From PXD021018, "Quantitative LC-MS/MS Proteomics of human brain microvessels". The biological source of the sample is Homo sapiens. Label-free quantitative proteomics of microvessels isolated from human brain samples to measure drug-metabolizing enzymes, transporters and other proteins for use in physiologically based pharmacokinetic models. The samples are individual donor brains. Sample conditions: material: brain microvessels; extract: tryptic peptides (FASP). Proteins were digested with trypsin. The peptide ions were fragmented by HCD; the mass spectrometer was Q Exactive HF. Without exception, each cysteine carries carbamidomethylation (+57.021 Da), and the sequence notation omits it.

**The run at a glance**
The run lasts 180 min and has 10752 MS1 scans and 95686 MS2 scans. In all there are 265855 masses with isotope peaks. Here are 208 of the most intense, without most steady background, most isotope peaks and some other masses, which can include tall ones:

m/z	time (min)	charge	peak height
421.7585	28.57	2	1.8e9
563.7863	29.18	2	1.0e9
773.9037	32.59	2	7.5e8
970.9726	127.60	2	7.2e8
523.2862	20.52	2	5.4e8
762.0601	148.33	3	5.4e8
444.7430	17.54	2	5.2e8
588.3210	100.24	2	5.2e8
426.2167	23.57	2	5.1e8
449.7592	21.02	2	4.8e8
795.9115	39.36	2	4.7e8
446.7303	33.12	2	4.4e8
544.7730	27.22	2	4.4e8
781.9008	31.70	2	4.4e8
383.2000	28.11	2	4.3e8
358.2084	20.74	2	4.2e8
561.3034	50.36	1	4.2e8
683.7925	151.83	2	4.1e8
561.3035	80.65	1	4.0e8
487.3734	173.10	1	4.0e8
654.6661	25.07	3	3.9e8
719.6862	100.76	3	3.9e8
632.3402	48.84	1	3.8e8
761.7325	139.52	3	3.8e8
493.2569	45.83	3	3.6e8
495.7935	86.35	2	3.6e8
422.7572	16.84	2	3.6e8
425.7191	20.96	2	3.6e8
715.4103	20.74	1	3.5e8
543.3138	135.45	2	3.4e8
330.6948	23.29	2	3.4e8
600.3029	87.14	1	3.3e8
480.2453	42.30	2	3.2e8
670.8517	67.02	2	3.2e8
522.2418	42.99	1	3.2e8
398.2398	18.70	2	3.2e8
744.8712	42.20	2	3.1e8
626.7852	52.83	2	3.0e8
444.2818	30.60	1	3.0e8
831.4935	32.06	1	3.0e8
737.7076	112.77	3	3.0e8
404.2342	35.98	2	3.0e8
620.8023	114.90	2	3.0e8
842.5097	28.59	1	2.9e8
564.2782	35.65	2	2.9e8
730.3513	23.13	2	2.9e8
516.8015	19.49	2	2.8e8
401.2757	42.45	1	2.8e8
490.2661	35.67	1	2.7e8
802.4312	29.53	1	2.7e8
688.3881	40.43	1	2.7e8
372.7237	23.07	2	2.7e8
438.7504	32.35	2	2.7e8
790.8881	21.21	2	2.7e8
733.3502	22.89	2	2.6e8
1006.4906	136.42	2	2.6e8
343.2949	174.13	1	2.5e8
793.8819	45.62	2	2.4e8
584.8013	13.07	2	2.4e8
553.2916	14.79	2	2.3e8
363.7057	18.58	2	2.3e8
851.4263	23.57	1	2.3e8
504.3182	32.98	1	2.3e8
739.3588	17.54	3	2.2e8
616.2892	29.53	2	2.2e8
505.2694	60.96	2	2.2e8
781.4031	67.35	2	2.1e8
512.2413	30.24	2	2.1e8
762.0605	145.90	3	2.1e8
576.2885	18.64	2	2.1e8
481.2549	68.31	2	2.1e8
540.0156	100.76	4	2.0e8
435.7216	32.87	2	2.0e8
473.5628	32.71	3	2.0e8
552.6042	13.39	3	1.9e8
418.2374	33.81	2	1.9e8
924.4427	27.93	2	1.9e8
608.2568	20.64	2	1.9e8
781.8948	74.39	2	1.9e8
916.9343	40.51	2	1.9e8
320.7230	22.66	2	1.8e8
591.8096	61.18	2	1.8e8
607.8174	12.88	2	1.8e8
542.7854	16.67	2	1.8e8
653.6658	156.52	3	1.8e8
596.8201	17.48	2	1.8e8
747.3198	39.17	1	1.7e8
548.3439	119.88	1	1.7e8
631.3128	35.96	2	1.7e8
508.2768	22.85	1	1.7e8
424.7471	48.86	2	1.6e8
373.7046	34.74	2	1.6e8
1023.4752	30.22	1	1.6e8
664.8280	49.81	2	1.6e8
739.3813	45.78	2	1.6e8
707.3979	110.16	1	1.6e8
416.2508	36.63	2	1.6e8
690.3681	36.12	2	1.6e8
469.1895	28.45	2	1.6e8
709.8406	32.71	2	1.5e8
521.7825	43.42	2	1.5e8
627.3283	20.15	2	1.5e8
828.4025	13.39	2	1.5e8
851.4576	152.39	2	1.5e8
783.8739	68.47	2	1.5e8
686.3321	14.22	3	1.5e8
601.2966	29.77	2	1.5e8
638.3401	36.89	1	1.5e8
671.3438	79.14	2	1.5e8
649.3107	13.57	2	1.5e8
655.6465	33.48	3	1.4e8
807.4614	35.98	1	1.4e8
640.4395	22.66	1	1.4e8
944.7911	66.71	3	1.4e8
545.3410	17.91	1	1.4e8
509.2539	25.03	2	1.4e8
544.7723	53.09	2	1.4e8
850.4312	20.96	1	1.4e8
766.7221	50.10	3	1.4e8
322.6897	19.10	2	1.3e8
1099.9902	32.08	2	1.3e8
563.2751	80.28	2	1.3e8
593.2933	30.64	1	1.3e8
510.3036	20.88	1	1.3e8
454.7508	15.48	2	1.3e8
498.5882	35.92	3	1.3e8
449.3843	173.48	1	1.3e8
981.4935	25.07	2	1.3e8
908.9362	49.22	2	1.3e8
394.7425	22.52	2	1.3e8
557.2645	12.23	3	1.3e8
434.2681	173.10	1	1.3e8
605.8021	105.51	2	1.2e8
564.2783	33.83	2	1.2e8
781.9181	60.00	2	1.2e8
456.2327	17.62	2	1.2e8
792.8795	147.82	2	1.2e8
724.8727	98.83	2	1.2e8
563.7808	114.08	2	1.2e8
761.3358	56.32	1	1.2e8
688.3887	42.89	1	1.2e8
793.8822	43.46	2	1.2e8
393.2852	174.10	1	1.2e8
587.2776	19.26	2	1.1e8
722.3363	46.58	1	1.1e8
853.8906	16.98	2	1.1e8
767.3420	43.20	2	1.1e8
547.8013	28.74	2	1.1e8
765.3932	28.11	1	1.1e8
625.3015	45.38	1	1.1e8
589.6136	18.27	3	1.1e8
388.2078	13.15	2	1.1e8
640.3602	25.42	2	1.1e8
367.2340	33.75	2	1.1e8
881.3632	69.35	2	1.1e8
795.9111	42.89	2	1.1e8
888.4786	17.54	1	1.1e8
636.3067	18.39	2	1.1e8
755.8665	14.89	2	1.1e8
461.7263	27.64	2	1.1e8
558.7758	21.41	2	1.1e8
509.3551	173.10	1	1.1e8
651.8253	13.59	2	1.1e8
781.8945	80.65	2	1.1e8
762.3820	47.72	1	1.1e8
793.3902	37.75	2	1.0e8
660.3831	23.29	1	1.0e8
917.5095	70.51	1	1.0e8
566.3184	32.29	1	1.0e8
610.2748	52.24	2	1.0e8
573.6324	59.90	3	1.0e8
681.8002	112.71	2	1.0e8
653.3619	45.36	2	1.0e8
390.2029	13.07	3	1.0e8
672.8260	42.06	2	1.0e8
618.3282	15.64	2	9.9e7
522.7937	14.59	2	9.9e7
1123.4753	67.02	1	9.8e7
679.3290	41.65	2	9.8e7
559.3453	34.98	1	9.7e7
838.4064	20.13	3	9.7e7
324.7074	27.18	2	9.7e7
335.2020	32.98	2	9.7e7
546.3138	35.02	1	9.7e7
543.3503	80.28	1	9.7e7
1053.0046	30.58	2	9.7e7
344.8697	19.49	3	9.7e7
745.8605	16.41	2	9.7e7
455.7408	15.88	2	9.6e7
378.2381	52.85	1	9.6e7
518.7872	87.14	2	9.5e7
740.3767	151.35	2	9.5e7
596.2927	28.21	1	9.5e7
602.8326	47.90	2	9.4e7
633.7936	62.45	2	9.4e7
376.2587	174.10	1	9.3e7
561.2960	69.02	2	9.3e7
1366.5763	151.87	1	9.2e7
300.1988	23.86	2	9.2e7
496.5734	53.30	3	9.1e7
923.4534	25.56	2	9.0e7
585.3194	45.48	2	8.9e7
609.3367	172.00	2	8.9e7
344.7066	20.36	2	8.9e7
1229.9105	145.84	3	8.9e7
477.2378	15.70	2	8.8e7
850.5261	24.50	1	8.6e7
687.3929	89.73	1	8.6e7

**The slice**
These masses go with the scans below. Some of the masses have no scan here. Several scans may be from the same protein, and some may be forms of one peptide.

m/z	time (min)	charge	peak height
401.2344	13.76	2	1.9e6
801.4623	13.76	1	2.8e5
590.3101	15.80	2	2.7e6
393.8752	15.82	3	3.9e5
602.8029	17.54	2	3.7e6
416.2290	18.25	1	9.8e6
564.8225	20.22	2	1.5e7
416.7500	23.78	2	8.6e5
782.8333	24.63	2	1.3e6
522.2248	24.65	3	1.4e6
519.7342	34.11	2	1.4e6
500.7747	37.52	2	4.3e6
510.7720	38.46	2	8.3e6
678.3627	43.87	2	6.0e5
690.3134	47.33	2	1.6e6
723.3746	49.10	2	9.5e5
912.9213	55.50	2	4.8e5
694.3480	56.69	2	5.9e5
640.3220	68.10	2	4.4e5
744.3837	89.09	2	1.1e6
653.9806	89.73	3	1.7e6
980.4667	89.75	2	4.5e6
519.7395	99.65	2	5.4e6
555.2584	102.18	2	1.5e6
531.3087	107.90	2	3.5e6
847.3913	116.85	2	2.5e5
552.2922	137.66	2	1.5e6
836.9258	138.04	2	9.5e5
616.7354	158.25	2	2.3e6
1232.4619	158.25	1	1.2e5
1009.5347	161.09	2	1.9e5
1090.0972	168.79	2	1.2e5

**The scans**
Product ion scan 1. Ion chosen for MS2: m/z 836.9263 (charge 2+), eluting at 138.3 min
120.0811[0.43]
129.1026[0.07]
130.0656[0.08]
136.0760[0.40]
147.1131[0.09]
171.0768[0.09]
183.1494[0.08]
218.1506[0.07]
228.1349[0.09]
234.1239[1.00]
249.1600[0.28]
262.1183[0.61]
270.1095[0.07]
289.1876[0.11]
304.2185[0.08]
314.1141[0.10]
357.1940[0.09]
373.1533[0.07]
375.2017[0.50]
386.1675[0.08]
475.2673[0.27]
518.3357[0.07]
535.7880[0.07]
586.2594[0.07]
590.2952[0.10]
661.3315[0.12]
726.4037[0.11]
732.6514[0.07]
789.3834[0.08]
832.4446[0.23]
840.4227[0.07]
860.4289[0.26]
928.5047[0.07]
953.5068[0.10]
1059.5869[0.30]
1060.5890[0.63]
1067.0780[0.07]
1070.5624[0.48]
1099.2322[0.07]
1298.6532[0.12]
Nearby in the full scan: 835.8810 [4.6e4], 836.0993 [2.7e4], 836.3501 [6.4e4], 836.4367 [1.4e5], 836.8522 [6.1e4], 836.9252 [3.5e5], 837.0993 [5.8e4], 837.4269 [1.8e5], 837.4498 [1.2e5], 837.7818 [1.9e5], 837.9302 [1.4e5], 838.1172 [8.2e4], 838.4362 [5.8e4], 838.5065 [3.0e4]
Fragment matches:
147.1131: y1+ +K
218.1506: y2+ +A
289.1876: y3+ +A
475.2673: y4+ +W
590.2952: y5+ +D
661.3315: y6+ +A
789.3834: y7+ +Q
860.4289: y8+ +A
1070.5624: y10+ +PL
535.7880: y10++
1298.6532: y12+ +NN
262.1183: b2+ +NF
375.2017: b3+ +I
129.1026: y1-H2O+
357.1940: b3-H2O+
586.2594: b5-NH3+
234.1239: a2+
228.1349: internal IN
373.1533: internal ADW
386.1675: internal AQAD
120.0811: F immonium
Top candidate: NFINNPLAQADWAAK
Confidence in the match: almost certain
Also possible: -
Source protein: Myosin-9 (MYH9, P35579)

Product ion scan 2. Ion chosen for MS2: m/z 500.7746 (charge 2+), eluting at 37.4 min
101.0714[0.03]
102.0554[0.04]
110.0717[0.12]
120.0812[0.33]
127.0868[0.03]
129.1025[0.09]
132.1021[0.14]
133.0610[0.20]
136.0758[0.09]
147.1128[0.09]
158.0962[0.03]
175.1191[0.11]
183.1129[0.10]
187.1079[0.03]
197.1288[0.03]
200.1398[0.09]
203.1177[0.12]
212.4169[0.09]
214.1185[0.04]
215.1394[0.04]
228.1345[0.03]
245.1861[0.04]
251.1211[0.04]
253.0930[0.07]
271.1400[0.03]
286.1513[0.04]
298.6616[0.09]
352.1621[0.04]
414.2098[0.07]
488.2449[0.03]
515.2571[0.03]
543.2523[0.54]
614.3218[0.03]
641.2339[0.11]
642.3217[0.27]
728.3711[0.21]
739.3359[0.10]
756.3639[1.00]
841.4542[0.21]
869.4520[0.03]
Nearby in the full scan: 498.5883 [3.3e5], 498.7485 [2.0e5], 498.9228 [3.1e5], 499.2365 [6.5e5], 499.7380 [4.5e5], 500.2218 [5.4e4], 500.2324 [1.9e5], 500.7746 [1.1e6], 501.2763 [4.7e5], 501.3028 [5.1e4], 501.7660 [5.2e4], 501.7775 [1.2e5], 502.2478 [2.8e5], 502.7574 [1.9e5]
Fragment matches:
132.1021: y1+ +L
245.1861: y2+ +I
286.1513: b2+ +RE
414.2098: b3+ +Q
543.2523: b4+ +E
642.3217: b5+ +V
756.3639: b6+ +N
869.4520: b7+ +I
739.3359: b6-NH3+
515.2571: a4+
614.3218: a5+
728.3711: a6+
841.4542: a7+
200.1398: internal NI-CO
214.1185: internal VN
228.1345: internal NI
101.0714: Q immonium
102.0554: E immonium
Top candidate: REQEVNIL
Confidence in the match: almost certain
Also possible: -
Source protein: Myosin-9 (MYH9, P35579)

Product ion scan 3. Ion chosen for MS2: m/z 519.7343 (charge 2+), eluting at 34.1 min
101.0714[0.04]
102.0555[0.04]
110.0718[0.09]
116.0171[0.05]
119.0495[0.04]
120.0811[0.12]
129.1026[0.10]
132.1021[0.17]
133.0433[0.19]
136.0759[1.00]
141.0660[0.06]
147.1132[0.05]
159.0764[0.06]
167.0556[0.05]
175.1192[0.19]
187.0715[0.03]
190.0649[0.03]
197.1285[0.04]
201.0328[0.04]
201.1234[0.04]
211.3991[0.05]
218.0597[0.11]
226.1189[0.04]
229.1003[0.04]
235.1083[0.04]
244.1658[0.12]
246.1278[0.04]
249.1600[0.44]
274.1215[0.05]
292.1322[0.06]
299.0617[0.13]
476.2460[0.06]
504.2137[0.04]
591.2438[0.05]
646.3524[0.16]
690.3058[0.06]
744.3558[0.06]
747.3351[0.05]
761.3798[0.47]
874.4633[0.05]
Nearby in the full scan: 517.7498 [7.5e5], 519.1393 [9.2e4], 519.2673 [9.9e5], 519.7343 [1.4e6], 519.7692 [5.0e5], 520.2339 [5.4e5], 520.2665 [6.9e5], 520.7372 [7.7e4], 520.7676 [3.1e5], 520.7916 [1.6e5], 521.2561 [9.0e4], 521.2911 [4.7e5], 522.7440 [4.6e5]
Fragment matches:
132.1021: y1+ +L
292.1322: y2+ +C
504.2137: b4+
591.2438: b5+ +S
690.3058: b6+ +V
747.3351: b7+ +G
274.1215: y2-H2O+
102.0555: E immonium
133.0433: C(cam) immonium
Top candidate: KMEDSVGCL
Confidence in the match: highly likely
Also possible: -
Source protein: Myosin-9 (MYH9, P35579)

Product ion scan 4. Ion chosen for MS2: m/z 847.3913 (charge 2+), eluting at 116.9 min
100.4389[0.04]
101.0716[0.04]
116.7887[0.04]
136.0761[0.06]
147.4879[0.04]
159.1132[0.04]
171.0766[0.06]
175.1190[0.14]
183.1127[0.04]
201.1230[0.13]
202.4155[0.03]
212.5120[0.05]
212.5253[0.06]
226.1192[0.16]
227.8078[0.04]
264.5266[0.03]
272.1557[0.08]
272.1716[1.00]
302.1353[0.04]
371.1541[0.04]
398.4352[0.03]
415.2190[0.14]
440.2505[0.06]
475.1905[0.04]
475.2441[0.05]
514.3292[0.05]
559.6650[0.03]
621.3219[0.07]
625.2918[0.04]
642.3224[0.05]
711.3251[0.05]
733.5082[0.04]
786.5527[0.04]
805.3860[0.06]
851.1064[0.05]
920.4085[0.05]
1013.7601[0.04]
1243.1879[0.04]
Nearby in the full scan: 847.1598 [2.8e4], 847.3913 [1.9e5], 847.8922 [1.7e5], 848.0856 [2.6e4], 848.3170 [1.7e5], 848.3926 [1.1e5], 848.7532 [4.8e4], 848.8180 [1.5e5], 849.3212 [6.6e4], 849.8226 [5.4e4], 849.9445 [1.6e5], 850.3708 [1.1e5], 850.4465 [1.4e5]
Fragment matches:
175.1190: y1+ +R
272.1716: y2+ +P
642.3224: y6+
805.3860: y7+ +Y
920.4085: y8+ +D
201.1230: b2+ +IS
415.2190: b4+ +VD
625.2918: y6-NH3+
183.1127: b2-H2O+
302.1353: internal SVD
371.1541: internal PASD
136.0761: Y immonium
Top candidate: ISVDLMDDYPASDPR
Confidence in the match: almost certain
Also possible: -
Source protein: Nuclear pore complex protein Nup133 (NUP133, Q8WUM0)

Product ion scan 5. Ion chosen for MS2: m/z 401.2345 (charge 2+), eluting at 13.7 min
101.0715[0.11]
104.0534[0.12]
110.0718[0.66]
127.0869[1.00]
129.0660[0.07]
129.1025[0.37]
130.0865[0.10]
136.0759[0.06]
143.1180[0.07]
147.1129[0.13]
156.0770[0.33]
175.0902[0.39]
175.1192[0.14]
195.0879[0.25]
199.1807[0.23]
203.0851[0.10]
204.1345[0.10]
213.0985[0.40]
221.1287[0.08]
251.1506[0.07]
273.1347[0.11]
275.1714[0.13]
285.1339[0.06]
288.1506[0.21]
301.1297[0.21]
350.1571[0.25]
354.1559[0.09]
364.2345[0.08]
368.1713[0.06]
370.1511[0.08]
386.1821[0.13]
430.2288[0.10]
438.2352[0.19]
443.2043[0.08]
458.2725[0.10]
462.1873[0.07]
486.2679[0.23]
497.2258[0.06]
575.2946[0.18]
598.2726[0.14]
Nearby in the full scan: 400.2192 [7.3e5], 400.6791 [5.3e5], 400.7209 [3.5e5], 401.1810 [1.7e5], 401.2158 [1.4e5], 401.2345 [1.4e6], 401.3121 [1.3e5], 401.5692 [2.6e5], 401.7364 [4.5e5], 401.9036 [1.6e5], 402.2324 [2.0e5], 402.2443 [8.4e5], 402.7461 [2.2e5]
Fragment matches:
147.1129: y1+ +K
204.1345: y2+ +G
275.1714: y3+ +A
438.2352: y4+ +Y
575.2946: y5+ +H
288.1506: y5++
364.2345: b3+ +IIH
129.1025: y1-H2O+
130.0865: y1-NH3+
199.1807: a2+
110.0718: H immonium
136.0759: Y immonium
Top candidate: IIHYAGK
Confidence in the match: almost certain
Also possible: -
Source protein: Myosin-9 (MYH9, P35579) (or a close relative)

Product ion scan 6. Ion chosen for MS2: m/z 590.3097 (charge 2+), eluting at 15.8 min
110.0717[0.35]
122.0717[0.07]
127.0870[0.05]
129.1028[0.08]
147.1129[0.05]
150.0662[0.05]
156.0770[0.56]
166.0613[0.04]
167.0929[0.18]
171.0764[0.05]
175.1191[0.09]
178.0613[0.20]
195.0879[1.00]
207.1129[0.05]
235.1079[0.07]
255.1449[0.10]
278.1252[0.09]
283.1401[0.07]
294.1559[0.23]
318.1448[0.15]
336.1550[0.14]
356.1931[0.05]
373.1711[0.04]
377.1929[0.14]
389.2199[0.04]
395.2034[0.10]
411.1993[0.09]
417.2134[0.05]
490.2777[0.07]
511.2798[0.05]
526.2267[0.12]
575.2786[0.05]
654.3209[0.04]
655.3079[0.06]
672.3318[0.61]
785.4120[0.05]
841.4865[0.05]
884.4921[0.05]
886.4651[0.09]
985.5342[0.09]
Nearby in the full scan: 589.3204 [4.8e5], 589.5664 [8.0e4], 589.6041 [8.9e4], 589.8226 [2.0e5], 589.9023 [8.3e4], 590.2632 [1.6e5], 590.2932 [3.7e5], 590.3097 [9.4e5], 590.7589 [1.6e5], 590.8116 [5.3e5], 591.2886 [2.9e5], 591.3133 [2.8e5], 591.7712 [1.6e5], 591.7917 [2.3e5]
Fragment matches:
147.1129: y1+ +K
575.2786: y5+
672.3318: y6+ +P
785.4120: y7+ +I
886.4651: y8+ +T
985.5342: y9+ +V
195.0879: b2+ +GH
294.1559: b3+ +V
395.2034: b4+ +T
129.1028: y1-H2O+
373.1711: y3-NH3+
654.3209: y6-H2O+
655.3079: y6-NH3+
377.1929: b4-H2O+
490.2777: b5-H2O+
167.0929: a2+
283.1401: internal PGQ
411.1993: internal PGQQ
526.2267: internal PGQQD
110.0717: H immonium
Top candidate: GHVTIPGQQDK
Confidence in the match: almost certain
Also possible: -
Source protein: Myosin-9 (MYH9, P35579)

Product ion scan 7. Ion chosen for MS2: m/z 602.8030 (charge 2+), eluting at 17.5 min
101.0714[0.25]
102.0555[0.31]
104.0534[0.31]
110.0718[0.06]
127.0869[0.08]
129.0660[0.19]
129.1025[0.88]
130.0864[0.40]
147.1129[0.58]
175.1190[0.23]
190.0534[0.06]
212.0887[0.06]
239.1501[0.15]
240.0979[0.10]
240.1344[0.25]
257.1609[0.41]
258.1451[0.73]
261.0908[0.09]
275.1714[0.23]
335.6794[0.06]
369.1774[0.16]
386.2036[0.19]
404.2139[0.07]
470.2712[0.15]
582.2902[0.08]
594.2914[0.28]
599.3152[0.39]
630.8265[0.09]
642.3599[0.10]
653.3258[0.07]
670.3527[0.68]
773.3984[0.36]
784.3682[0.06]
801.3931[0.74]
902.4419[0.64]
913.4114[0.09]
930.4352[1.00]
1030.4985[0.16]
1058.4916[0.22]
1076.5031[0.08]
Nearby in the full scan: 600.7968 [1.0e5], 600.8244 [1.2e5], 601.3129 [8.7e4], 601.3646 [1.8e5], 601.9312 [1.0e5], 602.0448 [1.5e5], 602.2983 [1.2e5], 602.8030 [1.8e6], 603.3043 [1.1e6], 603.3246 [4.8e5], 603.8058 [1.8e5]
Fragment matches:
147.1129: y1+ +K
275.1714: y2+ +Q
404.2139: y3+ +E
470.2712: b4+
599.3152: b5+ +E
670.3527: b6+ +A
335.6794: b6++
801.3931: b7+ +M
930.4352: b8+ +E
1058.4916: b9+ +Q
129.1025: y1-H2O+
130.0864: y1-NH3+
257.1609: y2-H2O+
258.1451: y2-NH3+
386.2036: y3-H2O+
582.2902: b5-NH3+
653.3258: b6-NH3+
784.3682: b7-NH3+
913.4114: b8-NH3+
642.3599: a6+
773.3984: a7+
902.4419: a8+
1030.4985: a9+
594.2914: parent-NH3++
261.0908: internal ME
101.0714: Q immonium
102.0555: E immonium
104.0534: M immonium
Top candidate: RALEEAMEQK
Confidence in the match: almost certain
Also possible: -
Source protein: Myosin-9 (MYH9, P35579)

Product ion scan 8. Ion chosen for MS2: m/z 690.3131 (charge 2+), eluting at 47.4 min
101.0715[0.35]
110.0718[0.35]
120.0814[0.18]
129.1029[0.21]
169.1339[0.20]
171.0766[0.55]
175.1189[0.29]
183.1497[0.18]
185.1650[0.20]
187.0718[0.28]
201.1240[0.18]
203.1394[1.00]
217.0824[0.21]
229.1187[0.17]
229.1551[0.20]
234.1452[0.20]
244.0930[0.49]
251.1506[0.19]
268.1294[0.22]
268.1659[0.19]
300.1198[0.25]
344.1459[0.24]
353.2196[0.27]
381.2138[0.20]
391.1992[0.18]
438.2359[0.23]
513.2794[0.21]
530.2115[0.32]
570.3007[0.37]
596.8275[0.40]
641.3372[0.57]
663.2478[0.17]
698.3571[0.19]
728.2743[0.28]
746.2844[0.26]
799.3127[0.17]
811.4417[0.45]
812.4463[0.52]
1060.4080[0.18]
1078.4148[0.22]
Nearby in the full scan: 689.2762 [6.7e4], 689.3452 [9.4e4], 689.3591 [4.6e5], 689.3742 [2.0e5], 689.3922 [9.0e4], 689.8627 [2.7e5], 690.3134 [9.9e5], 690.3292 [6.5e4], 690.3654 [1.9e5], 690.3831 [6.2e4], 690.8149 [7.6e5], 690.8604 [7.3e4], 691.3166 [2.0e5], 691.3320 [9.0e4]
Fragment matches:
203.1394: y2+ +IA
663.2478: b6+
1078.4148: b10+
530.2115: b5-H2O+
746.2844: b7-H2O+
1060.4080: b10-H2O+
101.0715: Q immonium
Top candidate: ETTDTDTADQVIA
Confidence in the match: highly likely
Also possible: -
Source protein: Alpha-actinin-4 (ACTN4, O43707)

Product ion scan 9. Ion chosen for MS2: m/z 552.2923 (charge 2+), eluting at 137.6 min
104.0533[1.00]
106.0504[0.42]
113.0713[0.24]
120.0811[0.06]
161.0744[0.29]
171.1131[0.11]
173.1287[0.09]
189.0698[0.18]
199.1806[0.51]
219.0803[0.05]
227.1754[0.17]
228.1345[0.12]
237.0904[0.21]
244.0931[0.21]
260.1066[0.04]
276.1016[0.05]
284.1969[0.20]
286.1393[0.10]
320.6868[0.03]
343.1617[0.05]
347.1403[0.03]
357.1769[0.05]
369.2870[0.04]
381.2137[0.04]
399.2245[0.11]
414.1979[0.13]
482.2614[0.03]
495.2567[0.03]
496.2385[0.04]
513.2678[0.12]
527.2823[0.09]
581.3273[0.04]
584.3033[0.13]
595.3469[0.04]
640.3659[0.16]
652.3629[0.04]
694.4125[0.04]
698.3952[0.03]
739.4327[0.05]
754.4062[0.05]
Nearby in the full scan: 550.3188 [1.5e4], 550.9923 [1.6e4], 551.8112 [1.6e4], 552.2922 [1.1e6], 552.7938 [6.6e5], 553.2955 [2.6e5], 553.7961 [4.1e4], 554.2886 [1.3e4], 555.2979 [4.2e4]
Fragment matches:
106.0504: y1+ +S
237.0904: y2+ +M
227.1754: b2+ +II
284.1969: b3+ +G
640.3659: b6+ +LDQ
739.4327: b7+ +V
219.0803: y2-H2O+
276.1016: y3-H2O+
347.1403: y4-H2O+
199.1806: a2+
161.0744: internal GM-CO
171.1131: internal IG
189.0698: internal GM
228.1345: internal QV
244.0931: internal DQ
260.1066: internal AGM
286.1393: internal GLD
343.1617: internal DQV
357.1769: internal LDQ
399.2245: internal IGLD
414.1979: internal GLDQ
104.0533: M immonium
Top candidate: IIGLDQVAGMS
Confidence in the match: almost certain
Also possible: -
Source protein: Myosin-9 (MYH9, P35579)

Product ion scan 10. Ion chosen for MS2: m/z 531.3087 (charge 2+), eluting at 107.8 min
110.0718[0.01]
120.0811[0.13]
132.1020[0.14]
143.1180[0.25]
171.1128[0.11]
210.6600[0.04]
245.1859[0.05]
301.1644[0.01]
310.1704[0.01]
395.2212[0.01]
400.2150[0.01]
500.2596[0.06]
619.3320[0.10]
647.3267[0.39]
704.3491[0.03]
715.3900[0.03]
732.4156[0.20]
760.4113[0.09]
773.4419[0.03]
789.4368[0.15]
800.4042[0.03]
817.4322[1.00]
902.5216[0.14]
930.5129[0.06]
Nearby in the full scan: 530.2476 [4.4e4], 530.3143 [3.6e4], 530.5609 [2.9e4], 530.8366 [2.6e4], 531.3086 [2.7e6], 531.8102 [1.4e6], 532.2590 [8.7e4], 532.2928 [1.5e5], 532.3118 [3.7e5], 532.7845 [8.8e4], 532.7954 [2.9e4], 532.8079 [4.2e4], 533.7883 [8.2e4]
Fragment matches:
132.1020: y1+ +L
245.1859: y2+ +I
500.2596: b5+
647.3267: b6+ +F
760.4113: b7+ +I
817.4322: b8+ +G
930.5129: b9+ +I
800.4042: b8-NH3+
400.2150: b8-H2O++
619.3320: a6+
732.4156: a7+
789.4368: a8+
902.5216: a9+
143.1180: internal IG-CO
171.1128: internal IG
120.0811: F immonium
Top candidate: RQGASFIGIL
Confidence in the match: about even
Also possible: RQGASFLGIL - about even
The sequence fits with Ile and with Leu.
Source protein: Myosin-9 (MYH9, P35579) (or a close relative)

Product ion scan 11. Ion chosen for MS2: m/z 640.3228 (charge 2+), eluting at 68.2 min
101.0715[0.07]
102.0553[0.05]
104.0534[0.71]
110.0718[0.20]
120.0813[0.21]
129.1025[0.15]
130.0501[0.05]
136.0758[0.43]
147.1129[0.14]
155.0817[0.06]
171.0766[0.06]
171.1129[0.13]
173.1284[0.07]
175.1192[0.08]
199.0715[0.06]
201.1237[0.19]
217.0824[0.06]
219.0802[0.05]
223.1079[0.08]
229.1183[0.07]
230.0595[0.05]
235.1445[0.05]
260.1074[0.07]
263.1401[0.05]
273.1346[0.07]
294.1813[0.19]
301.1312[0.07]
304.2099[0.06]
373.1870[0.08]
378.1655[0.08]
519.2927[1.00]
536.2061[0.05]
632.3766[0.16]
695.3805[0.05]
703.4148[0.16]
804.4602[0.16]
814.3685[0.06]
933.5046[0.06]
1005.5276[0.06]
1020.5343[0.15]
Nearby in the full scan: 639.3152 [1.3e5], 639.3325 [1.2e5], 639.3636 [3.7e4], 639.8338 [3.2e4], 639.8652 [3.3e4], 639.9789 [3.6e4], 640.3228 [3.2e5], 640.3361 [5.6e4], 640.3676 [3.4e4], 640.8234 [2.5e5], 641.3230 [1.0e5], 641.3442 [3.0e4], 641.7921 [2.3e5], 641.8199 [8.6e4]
Fragment matches:
147.1129: y1+ +K
294.1813: y2+ +F
519.2927: y5+ +PGA
632.3766: y6+ +L
703.4148: y7+ +A
804.4602: y8+ +T
933.5046: y9+ +E
1020.5343: y10+ +S
260.1074: b3+ +AGM
129.1025: y1-H2O+
101.0715: a2+
155.0817: internal PG
199.0715: internal SE-H2O
217.0824: internal SE
219.0802: internal MS
373.1870: internal PGAF
102.0553: E immonium
104.0534: M immonium
120.0813: F immonium
Top candidate: AGMSETALPGAFK
Confidence in the match: almost certain
Also possible: -
Source protein: Myosin-9 (MYH9, P35579)

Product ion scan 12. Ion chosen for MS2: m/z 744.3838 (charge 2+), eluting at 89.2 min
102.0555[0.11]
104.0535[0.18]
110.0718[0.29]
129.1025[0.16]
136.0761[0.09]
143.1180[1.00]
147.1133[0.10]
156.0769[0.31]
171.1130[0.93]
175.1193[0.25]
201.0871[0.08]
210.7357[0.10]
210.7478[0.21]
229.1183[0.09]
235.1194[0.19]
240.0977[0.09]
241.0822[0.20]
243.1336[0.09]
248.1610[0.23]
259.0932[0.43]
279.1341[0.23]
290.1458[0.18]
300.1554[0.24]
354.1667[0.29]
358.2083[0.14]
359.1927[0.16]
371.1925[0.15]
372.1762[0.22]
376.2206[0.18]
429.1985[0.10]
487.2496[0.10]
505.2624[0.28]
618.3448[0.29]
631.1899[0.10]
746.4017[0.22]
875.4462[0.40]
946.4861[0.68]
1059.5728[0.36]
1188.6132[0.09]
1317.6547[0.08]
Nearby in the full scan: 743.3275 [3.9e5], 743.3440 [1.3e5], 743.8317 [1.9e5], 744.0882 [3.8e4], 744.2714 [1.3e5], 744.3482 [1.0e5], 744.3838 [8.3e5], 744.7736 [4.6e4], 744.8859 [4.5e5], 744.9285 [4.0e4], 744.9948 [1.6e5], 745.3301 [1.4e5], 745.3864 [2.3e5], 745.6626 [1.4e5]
Fragment matches:
147.1133: y1+ +K
248.1610: y2+ +T
376.2206: y3+ +Q
505.2624: y4+ +E
618.3448: y5+ +L
746.4017: y6+ +Q
875.4462: y7+ +E
946.4861: y8+ +A
1059.5728: y9+ +L
1188.6132: y10+ +E
1317.6547: y11+ +E
171.1130: b2+ +AV
300.1554: b3+ +E
429.1985: b4+ +E
129.1025: y1-H2O+
358.2083: y3-H2O+
359.1927: y3-NH3+
487.2496: y4-H2O+
143.1180: a2+
201.0871: internal AE
229.1183: internal VE
241.0822: internal EE-H2O
243.1336: internal EL
259.0932: internal EE
354.1667: internal EEL-H2O
371.1925: internal EQL
372.1762: internal EEL
102.0555: E immonium
Top candidate: AVEELAEQLEQTK
Confidence in the match: almost certain
Also possible: -
Source protein: Myosin-9 (MYH9, P35579)

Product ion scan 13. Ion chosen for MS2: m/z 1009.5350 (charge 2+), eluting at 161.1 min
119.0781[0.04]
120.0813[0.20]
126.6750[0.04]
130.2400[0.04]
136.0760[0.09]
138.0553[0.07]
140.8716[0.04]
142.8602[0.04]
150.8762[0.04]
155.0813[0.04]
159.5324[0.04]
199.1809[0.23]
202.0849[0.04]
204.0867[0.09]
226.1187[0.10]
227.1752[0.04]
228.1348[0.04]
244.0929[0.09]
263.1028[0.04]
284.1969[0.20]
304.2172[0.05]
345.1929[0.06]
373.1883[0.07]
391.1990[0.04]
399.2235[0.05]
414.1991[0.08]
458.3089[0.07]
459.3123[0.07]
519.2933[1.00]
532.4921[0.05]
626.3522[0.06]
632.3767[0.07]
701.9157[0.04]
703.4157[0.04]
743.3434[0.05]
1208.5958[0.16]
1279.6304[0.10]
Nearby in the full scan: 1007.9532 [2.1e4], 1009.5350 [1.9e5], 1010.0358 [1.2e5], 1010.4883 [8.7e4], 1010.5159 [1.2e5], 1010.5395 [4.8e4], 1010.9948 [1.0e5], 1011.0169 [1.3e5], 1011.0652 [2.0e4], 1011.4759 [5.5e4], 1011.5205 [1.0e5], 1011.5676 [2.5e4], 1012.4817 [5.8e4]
Relative to scan 11, this peptide measures about 738.42 Da heavier. Recurring here: scan 11's y5+, y6+ and y7+.
Fragment matches:
519.2933: y5+
632.3767: y6+ +L
703.4157: y7+ +A
1208.5958: y12+
1279.6304: y13+ +A
227.1752: b2+ +II
284.1969: b3+ +G
199.1809: a2+
155.0813: internal PG
226.1187: internal PGA
228.1348: internal QV
244.0929: internal DQ
373.1883: internal PGAF
399.2235: internal IGLD
414.1991: internal GLDQ
120.0813: F immonium
Top candidate: IIGLDQVAGMSETALPGAFK
Confidence in the match: highly likely
Also possible: -
Source protein: Myosin-9 (MYH9, P35579)

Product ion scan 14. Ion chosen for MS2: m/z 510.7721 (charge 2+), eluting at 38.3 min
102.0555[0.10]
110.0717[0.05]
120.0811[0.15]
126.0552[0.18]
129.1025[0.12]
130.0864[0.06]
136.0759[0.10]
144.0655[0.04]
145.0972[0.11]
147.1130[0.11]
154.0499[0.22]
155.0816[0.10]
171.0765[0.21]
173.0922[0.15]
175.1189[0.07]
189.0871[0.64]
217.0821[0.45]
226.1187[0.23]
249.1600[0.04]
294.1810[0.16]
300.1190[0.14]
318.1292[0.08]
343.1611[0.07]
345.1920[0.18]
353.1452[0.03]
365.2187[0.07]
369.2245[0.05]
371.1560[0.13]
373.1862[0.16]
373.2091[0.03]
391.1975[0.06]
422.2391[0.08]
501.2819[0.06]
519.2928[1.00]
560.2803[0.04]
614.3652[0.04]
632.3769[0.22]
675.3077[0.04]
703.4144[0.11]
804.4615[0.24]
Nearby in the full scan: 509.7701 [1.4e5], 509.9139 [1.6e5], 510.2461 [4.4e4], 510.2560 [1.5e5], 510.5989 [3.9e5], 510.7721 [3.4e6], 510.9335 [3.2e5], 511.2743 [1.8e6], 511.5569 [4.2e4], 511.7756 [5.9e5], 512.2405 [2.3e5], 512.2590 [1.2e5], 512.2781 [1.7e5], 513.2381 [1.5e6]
Compared with scan 11, the neutral mass is about 259.10 Da lighter. Shared peaks include scan 11's y1+, y2+, y5+, y6+, y7+ and y8+.
Fragment matches:
147.1130: y1+ +K
294.1810: y2+ +F
365.2187: y3+ +A
422.2391: y4+ +G
519.2928: y5+ +P
632.3769: y6+ +L
703.4144: y7+ +A
804.4615: y8+ +T
217.0821: b2+ +SE
318.1292: b3+ +T
129.1025: y1-H2O+
130.0864: y1-NH3+
300.1190: b3-H2O+
371.1560: b4-H2O+
189.0871: a2+
145.0972: internal TA-CO
155.0816: internal PG
173.0922: internal TA
226.1187: internal PGA
373.1862: internal PGAF
102.0555: E immonium
120.0811: F immonium
Top candidate: SETALPGAFK
Confidence in the match: almost certain
Also possible: -
Source protein: Myosin-9 (MYH9, P35579)

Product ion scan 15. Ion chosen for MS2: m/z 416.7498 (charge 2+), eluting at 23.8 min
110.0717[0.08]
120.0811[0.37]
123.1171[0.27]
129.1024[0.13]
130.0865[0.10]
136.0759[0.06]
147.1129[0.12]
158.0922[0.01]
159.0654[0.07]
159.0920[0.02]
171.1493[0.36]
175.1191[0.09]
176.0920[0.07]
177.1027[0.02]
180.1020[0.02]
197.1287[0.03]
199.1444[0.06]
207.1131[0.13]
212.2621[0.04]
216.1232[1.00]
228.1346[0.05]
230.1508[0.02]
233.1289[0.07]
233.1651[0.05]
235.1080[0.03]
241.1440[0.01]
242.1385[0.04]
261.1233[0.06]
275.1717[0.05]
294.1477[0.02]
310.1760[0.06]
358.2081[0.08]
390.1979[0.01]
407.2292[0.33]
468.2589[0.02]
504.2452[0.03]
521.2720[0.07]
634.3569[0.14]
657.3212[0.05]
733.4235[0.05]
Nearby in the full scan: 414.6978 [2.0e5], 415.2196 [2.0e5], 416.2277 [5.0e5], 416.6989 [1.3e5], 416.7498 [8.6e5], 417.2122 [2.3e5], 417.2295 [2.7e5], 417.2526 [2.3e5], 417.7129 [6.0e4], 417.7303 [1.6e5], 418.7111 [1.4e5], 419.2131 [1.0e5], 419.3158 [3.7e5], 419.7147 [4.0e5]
Fragment matches:
147.1129: y1+ +K
310.1760: y2+ +Y
407.2292: y3+ +P
521.2720: y4+ +N
634.3569: y5+ +I
733.4235: y6+ +V
199.1444: b2+ +VV
129.1024: y1-H2O+
130.0865: y1-NH3+
504.2452: y4-NH3+
171.1493: a2+
136.0759: Y immonium
Top candidate: VVINPYK
Confidence in the match: almost certain
Also possible: -
Source protein: Myosin-9 (MYH9, P35579) (or a close relative)

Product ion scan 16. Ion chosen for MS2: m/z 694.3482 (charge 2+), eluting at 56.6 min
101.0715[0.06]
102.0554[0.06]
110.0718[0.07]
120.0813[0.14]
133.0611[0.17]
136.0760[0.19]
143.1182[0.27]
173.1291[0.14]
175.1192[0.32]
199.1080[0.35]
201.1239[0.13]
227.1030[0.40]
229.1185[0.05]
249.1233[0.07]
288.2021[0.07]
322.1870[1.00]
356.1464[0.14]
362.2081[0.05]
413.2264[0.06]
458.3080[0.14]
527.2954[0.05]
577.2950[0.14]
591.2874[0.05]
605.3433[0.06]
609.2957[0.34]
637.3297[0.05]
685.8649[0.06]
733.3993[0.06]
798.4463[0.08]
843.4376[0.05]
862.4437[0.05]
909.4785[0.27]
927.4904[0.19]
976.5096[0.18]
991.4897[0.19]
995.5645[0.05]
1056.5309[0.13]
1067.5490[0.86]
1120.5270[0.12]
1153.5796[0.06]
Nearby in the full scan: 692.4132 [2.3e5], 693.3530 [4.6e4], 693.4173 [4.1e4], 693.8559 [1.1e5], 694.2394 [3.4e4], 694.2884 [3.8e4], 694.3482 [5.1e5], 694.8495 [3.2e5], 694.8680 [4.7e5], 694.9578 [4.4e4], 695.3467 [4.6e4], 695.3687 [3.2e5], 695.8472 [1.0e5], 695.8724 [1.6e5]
Fragment matches:
175.1192: y1+ +R
288.2021: y2+ +L
458.3080: y4+ +GL
605.3433: y5+ +M(+15.99)
733.3993: y6+ +Q
862.4437: y7+ +E
991.4897: y8+ +E
1120.5270: y9+ +E
609.2957: y10++ +P
798.4463: y7-CH4SO+
927.4904: y8-CH4SO+
1056.5309: y9-CH4SO+
1153.5796: y10-CH4SO+
577.2950: y10-CH4SO++
143.1182: a2+
356.1464: internal PEE
101.0715: Q immonium
102.0554: E immonium
Top candidate: GIPEEEQM(+15.99)GLLR
Confidence in the match: almost certain
Also possible: -
Source protein: Myosin-9 (MYH9, P35579)

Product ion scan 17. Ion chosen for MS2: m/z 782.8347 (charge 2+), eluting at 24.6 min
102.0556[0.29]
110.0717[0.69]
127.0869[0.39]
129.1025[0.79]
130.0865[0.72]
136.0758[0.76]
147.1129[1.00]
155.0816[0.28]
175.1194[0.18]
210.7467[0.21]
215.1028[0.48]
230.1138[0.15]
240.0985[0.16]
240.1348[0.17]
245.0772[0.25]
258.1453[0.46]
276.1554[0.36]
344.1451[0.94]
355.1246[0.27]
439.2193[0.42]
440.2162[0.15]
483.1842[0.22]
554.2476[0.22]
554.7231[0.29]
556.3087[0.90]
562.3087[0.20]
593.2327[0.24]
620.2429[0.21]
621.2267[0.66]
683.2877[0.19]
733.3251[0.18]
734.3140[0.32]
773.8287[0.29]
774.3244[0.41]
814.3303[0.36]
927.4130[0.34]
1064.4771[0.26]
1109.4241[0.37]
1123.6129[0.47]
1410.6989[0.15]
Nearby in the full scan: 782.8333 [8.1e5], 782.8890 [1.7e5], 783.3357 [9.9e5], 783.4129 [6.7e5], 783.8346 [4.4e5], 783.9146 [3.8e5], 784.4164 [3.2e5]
Fragment matches:
147.1129: y1+ +K
276.1554: y2+ +E
439.2193: y3+ +Y
554.2476: y4+ +D
683.2877: y5+ +E
814.3303: y6+ +M
927.4130: y7+ +L
1064.4771: y8+ +H
129.1025: y1-H2O+
130.0865: y1-NH3+
258.1453: y2-H2O+
240.0985: b2-H2O+
355.1246: b3-NH3+
483.1842: b4-H2O+
620.2429: b5-H2O+
621.2267: b5-NH3+
733.3251: b6-H2O+
734.3140: b6-NH3+
1109.4241: b9-NH3+
554.7231: b9-H2O++
230.1138: a2+
773.8287: parent-H2O++
774.3244: parent-NH3++
245.0772: internal ED
102.0556: E immonium
110.0717: H immonium
136.0758: Y immonium
Top candidate: QENEHLMEDYEK
Confidence in the match: almost certain
Also possible: -
Source protein: Alpha-actinin-4 (ACTN4, O43707)

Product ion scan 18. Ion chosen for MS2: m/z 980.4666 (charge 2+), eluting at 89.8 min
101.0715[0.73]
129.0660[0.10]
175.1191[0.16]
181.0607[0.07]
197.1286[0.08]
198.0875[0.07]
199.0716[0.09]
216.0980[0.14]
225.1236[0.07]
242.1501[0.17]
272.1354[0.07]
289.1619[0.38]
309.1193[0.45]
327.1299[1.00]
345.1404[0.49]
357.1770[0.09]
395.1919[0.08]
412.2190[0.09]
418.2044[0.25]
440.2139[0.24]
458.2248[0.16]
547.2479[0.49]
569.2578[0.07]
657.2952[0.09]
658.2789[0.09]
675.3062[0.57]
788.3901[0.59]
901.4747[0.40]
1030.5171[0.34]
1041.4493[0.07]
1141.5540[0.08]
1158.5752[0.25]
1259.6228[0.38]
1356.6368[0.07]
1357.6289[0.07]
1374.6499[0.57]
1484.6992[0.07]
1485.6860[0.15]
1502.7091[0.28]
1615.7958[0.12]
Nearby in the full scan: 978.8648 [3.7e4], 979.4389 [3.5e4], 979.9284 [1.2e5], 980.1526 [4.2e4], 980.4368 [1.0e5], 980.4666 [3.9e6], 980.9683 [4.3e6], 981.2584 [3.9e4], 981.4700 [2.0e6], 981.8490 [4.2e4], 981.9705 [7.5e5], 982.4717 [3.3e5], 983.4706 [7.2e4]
Fragment matches:
175.1191: y1+ +R
289.1619: y2+ +N
418.2044: y3+ +E
547.2479: y4+ +E
675.3062: y5+ +Q
788.3901: y6+ +L
901.4747: y7+ +L
1030.5171: y8+ +E
1158.5752: y9+ +Q
1259.6228: y10+ +T
1374.6499: y11+ +D
1502.7091: y12+ +Q
1615.7958: y13+ +L
345.1404: b3+ +ESQ
458.2248: b4+ +L
272.1354: y2-NH3+
657.2952: y5-H2O+
658.2789: y5-NH3+
1141.5540: y9-NH3+
1356.6368: y11-H2O+
1357.6289: y11-NH3+
1484.6992: y12-H2O+
1485.6860: y12-NH3+
199.0716: b2-H2O+
327.1299: b3-H2O+
440.2139: b4-H2O+
569.2578: b5-NH3+
1041.4493: b9-H2O+
198.0875: internal SQ-H2O
216.0980: internal SQ
242.1501: internal QL
357.1770: internal LQD
101.0715: Q immonium
Top candidate: ESQLQDTQELLQEENR
Confidence in the match: almost certain
Also possible: -
Source protein: Myosin-9 (MYH9, P35579)

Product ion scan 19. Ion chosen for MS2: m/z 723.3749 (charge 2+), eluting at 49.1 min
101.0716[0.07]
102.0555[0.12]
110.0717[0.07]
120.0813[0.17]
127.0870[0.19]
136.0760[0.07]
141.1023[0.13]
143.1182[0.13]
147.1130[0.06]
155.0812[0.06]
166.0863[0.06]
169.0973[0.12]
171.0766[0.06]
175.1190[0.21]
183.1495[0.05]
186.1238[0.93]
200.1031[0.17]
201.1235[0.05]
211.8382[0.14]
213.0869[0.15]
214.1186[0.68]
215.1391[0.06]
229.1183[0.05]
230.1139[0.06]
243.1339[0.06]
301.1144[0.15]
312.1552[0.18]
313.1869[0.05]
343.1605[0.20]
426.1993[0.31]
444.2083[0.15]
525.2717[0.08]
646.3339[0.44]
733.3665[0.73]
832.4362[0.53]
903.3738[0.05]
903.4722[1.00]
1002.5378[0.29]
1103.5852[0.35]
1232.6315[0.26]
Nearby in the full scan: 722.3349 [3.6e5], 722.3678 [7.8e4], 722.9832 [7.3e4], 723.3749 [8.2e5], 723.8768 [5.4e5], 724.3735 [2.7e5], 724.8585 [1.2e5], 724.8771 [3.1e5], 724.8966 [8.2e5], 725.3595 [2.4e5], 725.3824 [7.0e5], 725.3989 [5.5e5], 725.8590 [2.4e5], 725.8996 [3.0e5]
Fragment matches:
175.1190: y1+ +R
646.3339: y5+
733.3665: y6+ +S
832.4362: y7+ +V
903.4722: y8+ +A
1002.5378: y9+ +V
1103.5852: y10+ +T
1232.6315: y11+ +E
214.1186: b2+ +NV
343.1605: b3+ +E
444.2083: b4+ +T
426.1993: b4-H2O+
525.2717: b5-H2O+
186.1238: a2+
201.1235: internal TV
215.1391: internal TI
229.1183: internal VE
102.0555: E immonium
Top candidate: NVETVAVSPTICR
Confidence in the match: almost certain
Also possible: -
Source protein: NADH dehydrogenase [ubiquinone] flavoprotein 1, mitochondrial (NDUFV1, P49821)

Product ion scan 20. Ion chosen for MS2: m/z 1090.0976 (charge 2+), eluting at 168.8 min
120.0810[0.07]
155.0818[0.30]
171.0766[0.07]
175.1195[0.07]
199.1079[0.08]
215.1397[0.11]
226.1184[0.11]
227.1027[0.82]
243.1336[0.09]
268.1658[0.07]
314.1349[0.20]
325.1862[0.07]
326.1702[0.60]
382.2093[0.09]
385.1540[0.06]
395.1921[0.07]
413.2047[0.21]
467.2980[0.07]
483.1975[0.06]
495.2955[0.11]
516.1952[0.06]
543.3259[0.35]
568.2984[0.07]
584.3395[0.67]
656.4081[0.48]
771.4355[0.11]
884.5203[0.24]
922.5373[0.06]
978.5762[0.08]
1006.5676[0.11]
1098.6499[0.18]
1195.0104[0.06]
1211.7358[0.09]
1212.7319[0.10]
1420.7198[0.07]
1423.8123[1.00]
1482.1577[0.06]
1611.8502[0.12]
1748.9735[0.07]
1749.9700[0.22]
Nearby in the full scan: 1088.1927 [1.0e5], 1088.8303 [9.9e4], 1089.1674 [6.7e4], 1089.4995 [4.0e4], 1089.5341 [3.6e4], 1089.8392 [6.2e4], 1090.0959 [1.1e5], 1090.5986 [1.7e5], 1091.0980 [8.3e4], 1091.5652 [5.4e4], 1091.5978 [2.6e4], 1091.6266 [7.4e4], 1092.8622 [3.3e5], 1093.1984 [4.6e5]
Fragment matches:
175.1195: y1+ +R
543.3259: y5+
656.4081: y6+ +L
771.4355: y7+ +D
884.5203: y8+ +I
1098.6499: y10+ +TI
1211.7358: y11+ +L
1423.8123: y13+ +PD
1748.9735: y16+ +PEV
243.1336: b2+ +EI
326.1702: b3-H2O+
413.2047: b4-H2O+
215.1397: a2+
155.0818: internal PG
199.1079: internal PE-CO
227.1027: internal PE
268.1658: internal LPG
314.1349: internal SPE
1212.7319: y11+ isotope
Top candidate: EITSPEVPDLTIIDLPGITR
Confidence in the match: almost certain
Also possible: -
Source protein: Interferon-induced GTP-binding protein Mx2 (MX2, P20592)

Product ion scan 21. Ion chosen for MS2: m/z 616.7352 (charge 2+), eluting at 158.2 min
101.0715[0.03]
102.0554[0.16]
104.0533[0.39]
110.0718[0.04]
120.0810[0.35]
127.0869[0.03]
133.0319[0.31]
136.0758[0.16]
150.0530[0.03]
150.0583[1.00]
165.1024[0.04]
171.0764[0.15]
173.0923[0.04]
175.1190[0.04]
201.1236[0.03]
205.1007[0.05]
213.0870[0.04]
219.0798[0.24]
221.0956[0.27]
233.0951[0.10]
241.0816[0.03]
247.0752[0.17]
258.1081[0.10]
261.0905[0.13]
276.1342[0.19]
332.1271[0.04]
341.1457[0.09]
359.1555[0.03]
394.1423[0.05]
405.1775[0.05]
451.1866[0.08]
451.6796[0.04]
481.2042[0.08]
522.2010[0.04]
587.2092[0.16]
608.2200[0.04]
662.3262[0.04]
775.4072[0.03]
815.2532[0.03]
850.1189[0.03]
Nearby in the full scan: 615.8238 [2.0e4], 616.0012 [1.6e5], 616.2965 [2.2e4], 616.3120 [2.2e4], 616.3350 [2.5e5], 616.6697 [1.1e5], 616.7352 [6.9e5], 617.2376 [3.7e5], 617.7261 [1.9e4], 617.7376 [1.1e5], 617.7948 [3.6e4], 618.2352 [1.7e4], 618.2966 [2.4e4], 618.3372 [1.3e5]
Fragment matches:
150.0583: y1+ +M
221.0956: y2+ +A
247.0752: b2+ +DM
394.1423: b3+ +F
522.2010: b4+ +Q
332.1271: y3-H2O+
219.0798: a2+
608.2200: parent-NH3++
205.1007: internal TM-CO
233.0951: internal TM
258.1081: internal QE
261.0905: internal ME
276.1342: internal FQ
341.1457: internal QET-H2O
359.1555: internal QET
405.1775: internal FQE
101.0715: Q immonium
102.0554: E immonium
104.0533: M immonium
120.0810: F immonium
Top candidate: DMFQETMEAM
Confidence in the match: almost certain
Also possible: -
Source protein: Myosin-9 (MYH9, P35579)

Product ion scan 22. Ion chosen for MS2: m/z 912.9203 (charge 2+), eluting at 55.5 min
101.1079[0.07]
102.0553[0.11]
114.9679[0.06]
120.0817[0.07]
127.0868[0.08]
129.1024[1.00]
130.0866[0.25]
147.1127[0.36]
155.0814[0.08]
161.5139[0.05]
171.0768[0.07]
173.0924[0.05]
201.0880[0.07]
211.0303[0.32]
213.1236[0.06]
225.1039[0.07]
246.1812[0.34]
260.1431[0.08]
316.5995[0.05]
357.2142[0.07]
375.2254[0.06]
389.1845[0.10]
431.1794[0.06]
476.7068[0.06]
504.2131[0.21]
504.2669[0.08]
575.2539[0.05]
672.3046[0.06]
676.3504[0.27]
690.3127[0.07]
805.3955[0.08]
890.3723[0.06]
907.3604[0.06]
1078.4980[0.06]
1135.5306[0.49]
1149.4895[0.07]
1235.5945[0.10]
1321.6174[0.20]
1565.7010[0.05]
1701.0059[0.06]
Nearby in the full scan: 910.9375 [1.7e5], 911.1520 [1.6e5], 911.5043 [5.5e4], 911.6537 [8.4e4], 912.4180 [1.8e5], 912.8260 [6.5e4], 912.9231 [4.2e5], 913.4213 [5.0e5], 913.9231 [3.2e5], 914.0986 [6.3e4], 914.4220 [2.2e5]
Compared with scan 3, the neutral mass is about 786.37 Da heavier. Recurring here: scan 3's b4+ and b6+. Shifted by that mass: that scan's y2+ to 1078.4980 (y9+ here).
Fragment matches:
147.1127: y1+ +K
246.1812: y2+ +V
375.2254: y3+ +E
504.2669: y4+ +E
676.3504: y6+ +TA
805.3955: y7+ +E
1078.4980: y9+ +CL
1135.5306: y10+ +G
1321.6174: y12+ +SV
1565.7010: y14+ +ED
260.1431: b2+ +KM
389.1845: b3+ +E
504.2131: b4+ +D
690.3127: b6+ +SV
907.3604: b8+ +GC
1149.4895: b10+ +LE
575.2539: b10++
129.1024: y1-H2O+
130.0866: y1-NH3+
357.2142: y3-H2O+
672.3046: b6-H2O+
101.1079: a1+
155.0814: internal TA-H2O
173.0924: internal TA
201.0880: internal AE
431.1794: internal EDSV
102.0553: E immonium
Top candidate: KMEDSVGCLETAEEVK
Confidence in the match: almost certain
Also possible: -
Source protein: Myosin-9 (MYH9, P35579)

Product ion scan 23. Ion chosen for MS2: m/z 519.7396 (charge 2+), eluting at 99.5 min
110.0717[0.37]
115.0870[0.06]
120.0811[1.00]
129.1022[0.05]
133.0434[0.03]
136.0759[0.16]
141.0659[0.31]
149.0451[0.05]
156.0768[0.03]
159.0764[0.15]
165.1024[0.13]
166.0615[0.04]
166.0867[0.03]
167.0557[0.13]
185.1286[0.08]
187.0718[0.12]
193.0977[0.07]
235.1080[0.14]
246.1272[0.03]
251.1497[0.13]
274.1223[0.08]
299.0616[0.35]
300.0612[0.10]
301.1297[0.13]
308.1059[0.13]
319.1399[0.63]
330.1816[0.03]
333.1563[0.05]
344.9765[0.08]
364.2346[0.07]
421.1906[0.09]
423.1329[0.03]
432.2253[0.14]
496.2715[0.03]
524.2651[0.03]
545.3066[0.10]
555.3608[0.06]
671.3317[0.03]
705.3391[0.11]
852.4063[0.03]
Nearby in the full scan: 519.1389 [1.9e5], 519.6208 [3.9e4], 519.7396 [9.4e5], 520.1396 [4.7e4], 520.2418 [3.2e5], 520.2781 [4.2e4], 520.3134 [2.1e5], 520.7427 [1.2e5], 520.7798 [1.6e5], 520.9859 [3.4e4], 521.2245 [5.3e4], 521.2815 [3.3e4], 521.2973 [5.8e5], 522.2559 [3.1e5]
Fragment matches:
319.1399: y2+ +HY
432.2253: y3+ +I
545.3066: y4+ +I
705.3391: y5+ +C
852.4063: y6+ +F
187.0718: b2+ +AD
301.1297: y2-H2O+
159.0764: a2+
246.1272: internal CI-CO
251.1497: internal IH
274.1223: internal CI
308.1059: internal FC
364.2346: internal IIH
421.1906: internal FCI
423.1329: internal DFC
524.2651: internal CIIH
110.0717: H immonium
120.0811: F immonium
133.0434: C(cam) immonium
136.0759: Y immonium
Top candidate: ADFCIIHY
Confidence in the match: almost certain
Also possible: -
Source protein: Myosin-9 (MYH9, P35579) (or a close relative)

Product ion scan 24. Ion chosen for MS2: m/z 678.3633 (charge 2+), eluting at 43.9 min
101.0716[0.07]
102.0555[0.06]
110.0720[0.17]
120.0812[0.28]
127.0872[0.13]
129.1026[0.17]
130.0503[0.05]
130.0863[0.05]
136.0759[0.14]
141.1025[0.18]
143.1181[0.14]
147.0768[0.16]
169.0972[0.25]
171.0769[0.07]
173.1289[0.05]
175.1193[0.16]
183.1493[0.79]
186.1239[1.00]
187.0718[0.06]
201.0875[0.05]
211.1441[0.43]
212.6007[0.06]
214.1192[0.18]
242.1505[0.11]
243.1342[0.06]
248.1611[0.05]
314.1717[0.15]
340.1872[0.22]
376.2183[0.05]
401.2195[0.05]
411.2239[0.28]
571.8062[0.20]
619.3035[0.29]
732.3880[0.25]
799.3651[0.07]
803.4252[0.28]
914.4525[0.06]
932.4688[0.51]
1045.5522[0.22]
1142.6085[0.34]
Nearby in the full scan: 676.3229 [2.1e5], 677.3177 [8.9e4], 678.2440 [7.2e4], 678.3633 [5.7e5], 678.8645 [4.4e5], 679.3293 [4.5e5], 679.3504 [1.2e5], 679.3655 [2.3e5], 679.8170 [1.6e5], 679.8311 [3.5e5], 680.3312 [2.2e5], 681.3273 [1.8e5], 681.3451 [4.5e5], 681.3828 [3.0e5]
Fragment matches:
248.1611: y2+ +TK
376.2183: y3+ +Q
619.3035: y5+ +NE
732.3880: y6+ +I
803.4252: y7+ +A
932.4688: y8+ +E
1045.5522: y9+ +L
1142.6085: y10+ +P
571.8062: y10++
214.1192: b2+ +NV
129.1026: y1-H2O+
130.0863: y1-NH3+
914.4525: y8-H2O+
186.1239: a2+
183.1493: internal PL-CO
201.0875: internal EA
211.1441: internal PL
243.1342: internal LE
314.1717: internal LEA
340.1872: internal PLE
411.2239: internal PLEA
101.0716: Q immonium
102.0555: E immonium
Top candidate: NVPLEAINEQTK
Confidence in the match: almost certain
Also possible: -
Source protein: Eukaryotic translation initiation factor 5B (EIF5B, O60841)

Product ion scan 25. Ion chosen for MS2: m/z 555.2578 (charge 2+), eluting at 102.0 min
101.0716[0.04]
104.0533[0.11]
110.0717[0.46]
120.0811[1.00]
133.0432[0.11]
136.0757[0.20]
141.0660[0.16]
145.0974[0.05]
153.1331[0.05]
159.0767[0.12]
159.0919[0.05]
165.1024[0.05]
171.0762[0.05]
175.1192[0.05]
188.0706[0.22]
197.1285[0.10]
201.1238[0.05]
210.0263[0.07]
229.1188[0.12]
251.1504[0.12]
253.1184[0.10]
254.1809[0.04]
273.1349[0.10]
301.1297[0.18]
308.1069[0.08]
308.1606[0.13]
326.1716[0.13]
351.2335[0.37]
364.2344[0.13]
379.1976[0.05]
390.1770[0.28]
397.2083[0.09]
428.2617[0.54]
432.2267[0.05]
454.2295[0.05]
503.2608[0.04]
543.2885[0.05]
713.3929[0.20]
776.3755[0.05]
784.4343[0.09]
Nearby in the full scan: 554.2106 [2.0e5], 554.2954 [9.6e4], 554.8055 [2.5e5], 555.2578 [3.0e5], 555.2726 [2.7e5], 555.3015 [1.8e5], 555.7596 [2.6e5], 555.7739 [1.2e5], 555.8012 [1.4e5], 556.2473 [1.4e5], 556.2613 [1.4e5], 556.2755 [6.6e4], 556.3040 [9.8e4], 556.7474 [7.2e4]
Relative to scan 23, this peptide measures about 71.04 Da heavier. Moved by the same mass: that scan's y2+ to 390.1770 (y3+ here), y3+ to 503.2608 (y4+ here), y5+ to 776.3755 (y6+ here).
Fragment matches:
253.1184: y2+ +YA
390.1770: y3+ +H
503.2608: y4+ +I
776.3755: y6+ +CI
159.0767: a2+
364.2344: internal IIH
110.0717: H immonium
120.0811: F immonium
133.0432: C(cam) immonium
136.0757: Y immonium
Top candidate: ADFCIIHYA
Confidence in the match: more likely than not
Also possible: -
Source protein: Myosin-9 (MYH9, P35579) (or a close relative), if the peptide is right

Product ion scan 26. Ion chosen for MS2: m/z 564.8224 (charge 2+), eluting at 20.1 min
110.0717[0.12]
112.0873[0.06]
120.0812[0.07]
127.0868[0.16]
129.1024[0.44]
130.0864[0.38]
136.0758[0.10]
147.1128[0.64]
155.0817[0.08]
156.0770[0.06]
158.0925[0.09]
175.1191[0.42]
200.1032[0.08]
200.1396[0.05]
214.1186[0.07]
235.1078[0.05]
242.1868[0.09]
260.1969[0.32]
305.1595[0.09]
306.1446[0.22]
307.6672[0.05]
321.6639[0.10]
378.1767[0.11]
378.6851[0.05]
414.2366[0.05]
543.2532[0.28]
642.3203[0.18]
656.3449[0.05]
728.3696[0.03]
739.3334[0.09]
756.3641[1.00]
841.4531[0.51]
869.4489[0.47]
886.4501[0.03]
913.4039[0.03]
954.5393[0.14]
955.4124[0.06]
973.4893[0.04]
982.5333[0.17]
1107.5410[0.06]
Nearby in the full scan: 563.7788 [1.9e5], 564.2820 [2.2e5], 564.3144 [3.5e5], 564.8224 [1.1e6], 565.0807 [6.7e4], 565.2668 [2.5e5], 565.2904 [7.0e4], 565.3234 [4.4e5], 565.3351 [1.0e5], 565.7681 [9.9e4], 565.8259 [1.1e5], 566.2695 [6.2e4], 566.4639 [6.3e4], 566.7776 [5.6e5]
Relative to scan 2, this peptide measures about 128.10 Da heavier. Recurring here: scan 2's b4+, b5+, b6+ and b7+. Shifted by that mass: scan 2's y1+ to 260.1969 (y2+ here).
Fragment matches:
147.1128: y1+ +K
260.1969: y2+ +L
543.2532: b4+
642.3203: b5+ +V
321.6639: b5++
756.3641: b6+ +N
378.6851: b6++
869.4489: b7+ +I
982.5333: b8+ +L
129.1024: y1-H2O+
130.0864: y1-NH3+
242.1868: y2-H2O+
739.3334: b6-NH3+
728.3696: a6+
841.4531: a7+
954.5393: a8+
214.1186: internal VN
112.0873: R-NH3 immonium
Top candidate: REQEVNILK
Confidence in the match: almost certain
Also possible: -
Source protein: Myosin-9 (MYH9, P35579)

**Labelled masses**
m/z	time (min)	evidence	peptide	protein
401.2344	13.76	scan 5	IIHYAGK	MYH9 (or a close relative)
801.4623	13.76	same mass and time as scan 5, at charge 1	IIHYAGK	MYH9 (or a close relative)
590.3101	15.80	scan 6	GHVTIPGQQDK	MYH9
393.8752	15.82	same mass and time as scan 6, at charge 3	GHVTIPGQQDK	MYH9
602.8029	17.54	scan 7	RALEEAMEQK	MYH9
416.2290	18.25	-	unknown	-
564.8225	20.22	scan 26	REQEVNILK	MYH9
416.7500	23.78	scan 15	VVINPYK	MYH9 (or a close relative)
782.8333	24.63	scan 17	QENEHLMEDYEK	ACTN4
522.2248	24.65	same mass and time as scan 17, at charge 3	QENEHLMEDYEK	ACTN4
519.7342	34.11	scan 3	KMEDSVGCL	MYH9
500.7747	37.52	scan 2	REQEVNIL	MYH9
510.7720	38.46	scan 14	SETALPGAFK	MYH9
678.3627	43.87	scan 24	NVPLEAINEQTK	EIF5B
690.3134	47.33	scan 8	ETTDTDTADQVIA	ACTN4
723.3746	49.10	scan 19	NVETVAVSPTICR	NDUFV1
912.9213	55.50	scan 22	KMEDSVGCLETAEEVK	MYH9
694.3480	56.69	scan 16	GIPEEEQM(+15.99)GLLR	MYH9
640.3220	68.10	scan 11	AGMSETALPGAFK	MYH9
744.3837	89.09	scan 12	AVEELAEQLEQTK	MYH9
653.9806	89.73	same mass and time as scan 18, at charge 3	ESQLQDTQELLQEENR	MYH9
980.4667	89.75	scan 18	ESQLQDTQELLQEENR	MYH9
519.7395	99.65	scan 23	ADFCIIHY	MYH9 (or a close relative)
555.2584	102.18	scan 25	ADFCIIHYA (uncertain)	MYH9 (or a close relative), if the peptide is right
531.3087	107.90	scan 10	RQGASFIGIL (I or L uncertain)	MYH9 (or a close relative)
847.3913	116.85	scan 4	ISVDLMDDYPASDPR	NUP133
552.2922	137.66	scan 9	IIGLDQVAGMS	MYH9
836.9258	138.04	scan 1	NFINNPLAQADWAAK	MYH9
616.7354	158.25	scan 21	DMFQETMEAM	MYH9
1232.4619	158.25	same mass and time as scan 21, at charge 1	DMFQETMEAM	MYH9
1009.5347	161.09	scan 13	IIGLDQVAGMSETALPGAFK	MYH9
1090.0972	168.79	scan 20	EITSPEVPDLTIIDLPGITR	MX2

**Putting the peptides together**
- Scans 1, 2, 3, 5, 6, 7, 9, 10, 11, 12, 13, 14, 15, 16, 18, 21, 22, 23 and 26: 19 peptides of Myosin-9 (MYH9, P35579). These scans cover residues 15-29, 119-125, 306-326, 330-341, 442-451, 566-576, 618-637, 1165-1173, 1197-1209, 1307-1322, 1372-1387 and 1483-1492 of its 1960 residues. 4 of the peptides could also come from a close relative. Scan 25 may belong here too.
- Scans 8 and 17: 2 peptides of Alpha-actinin-4 (ACTN4, O43707). These scans cover residues 289-300 and 838-850 of its 911 residues.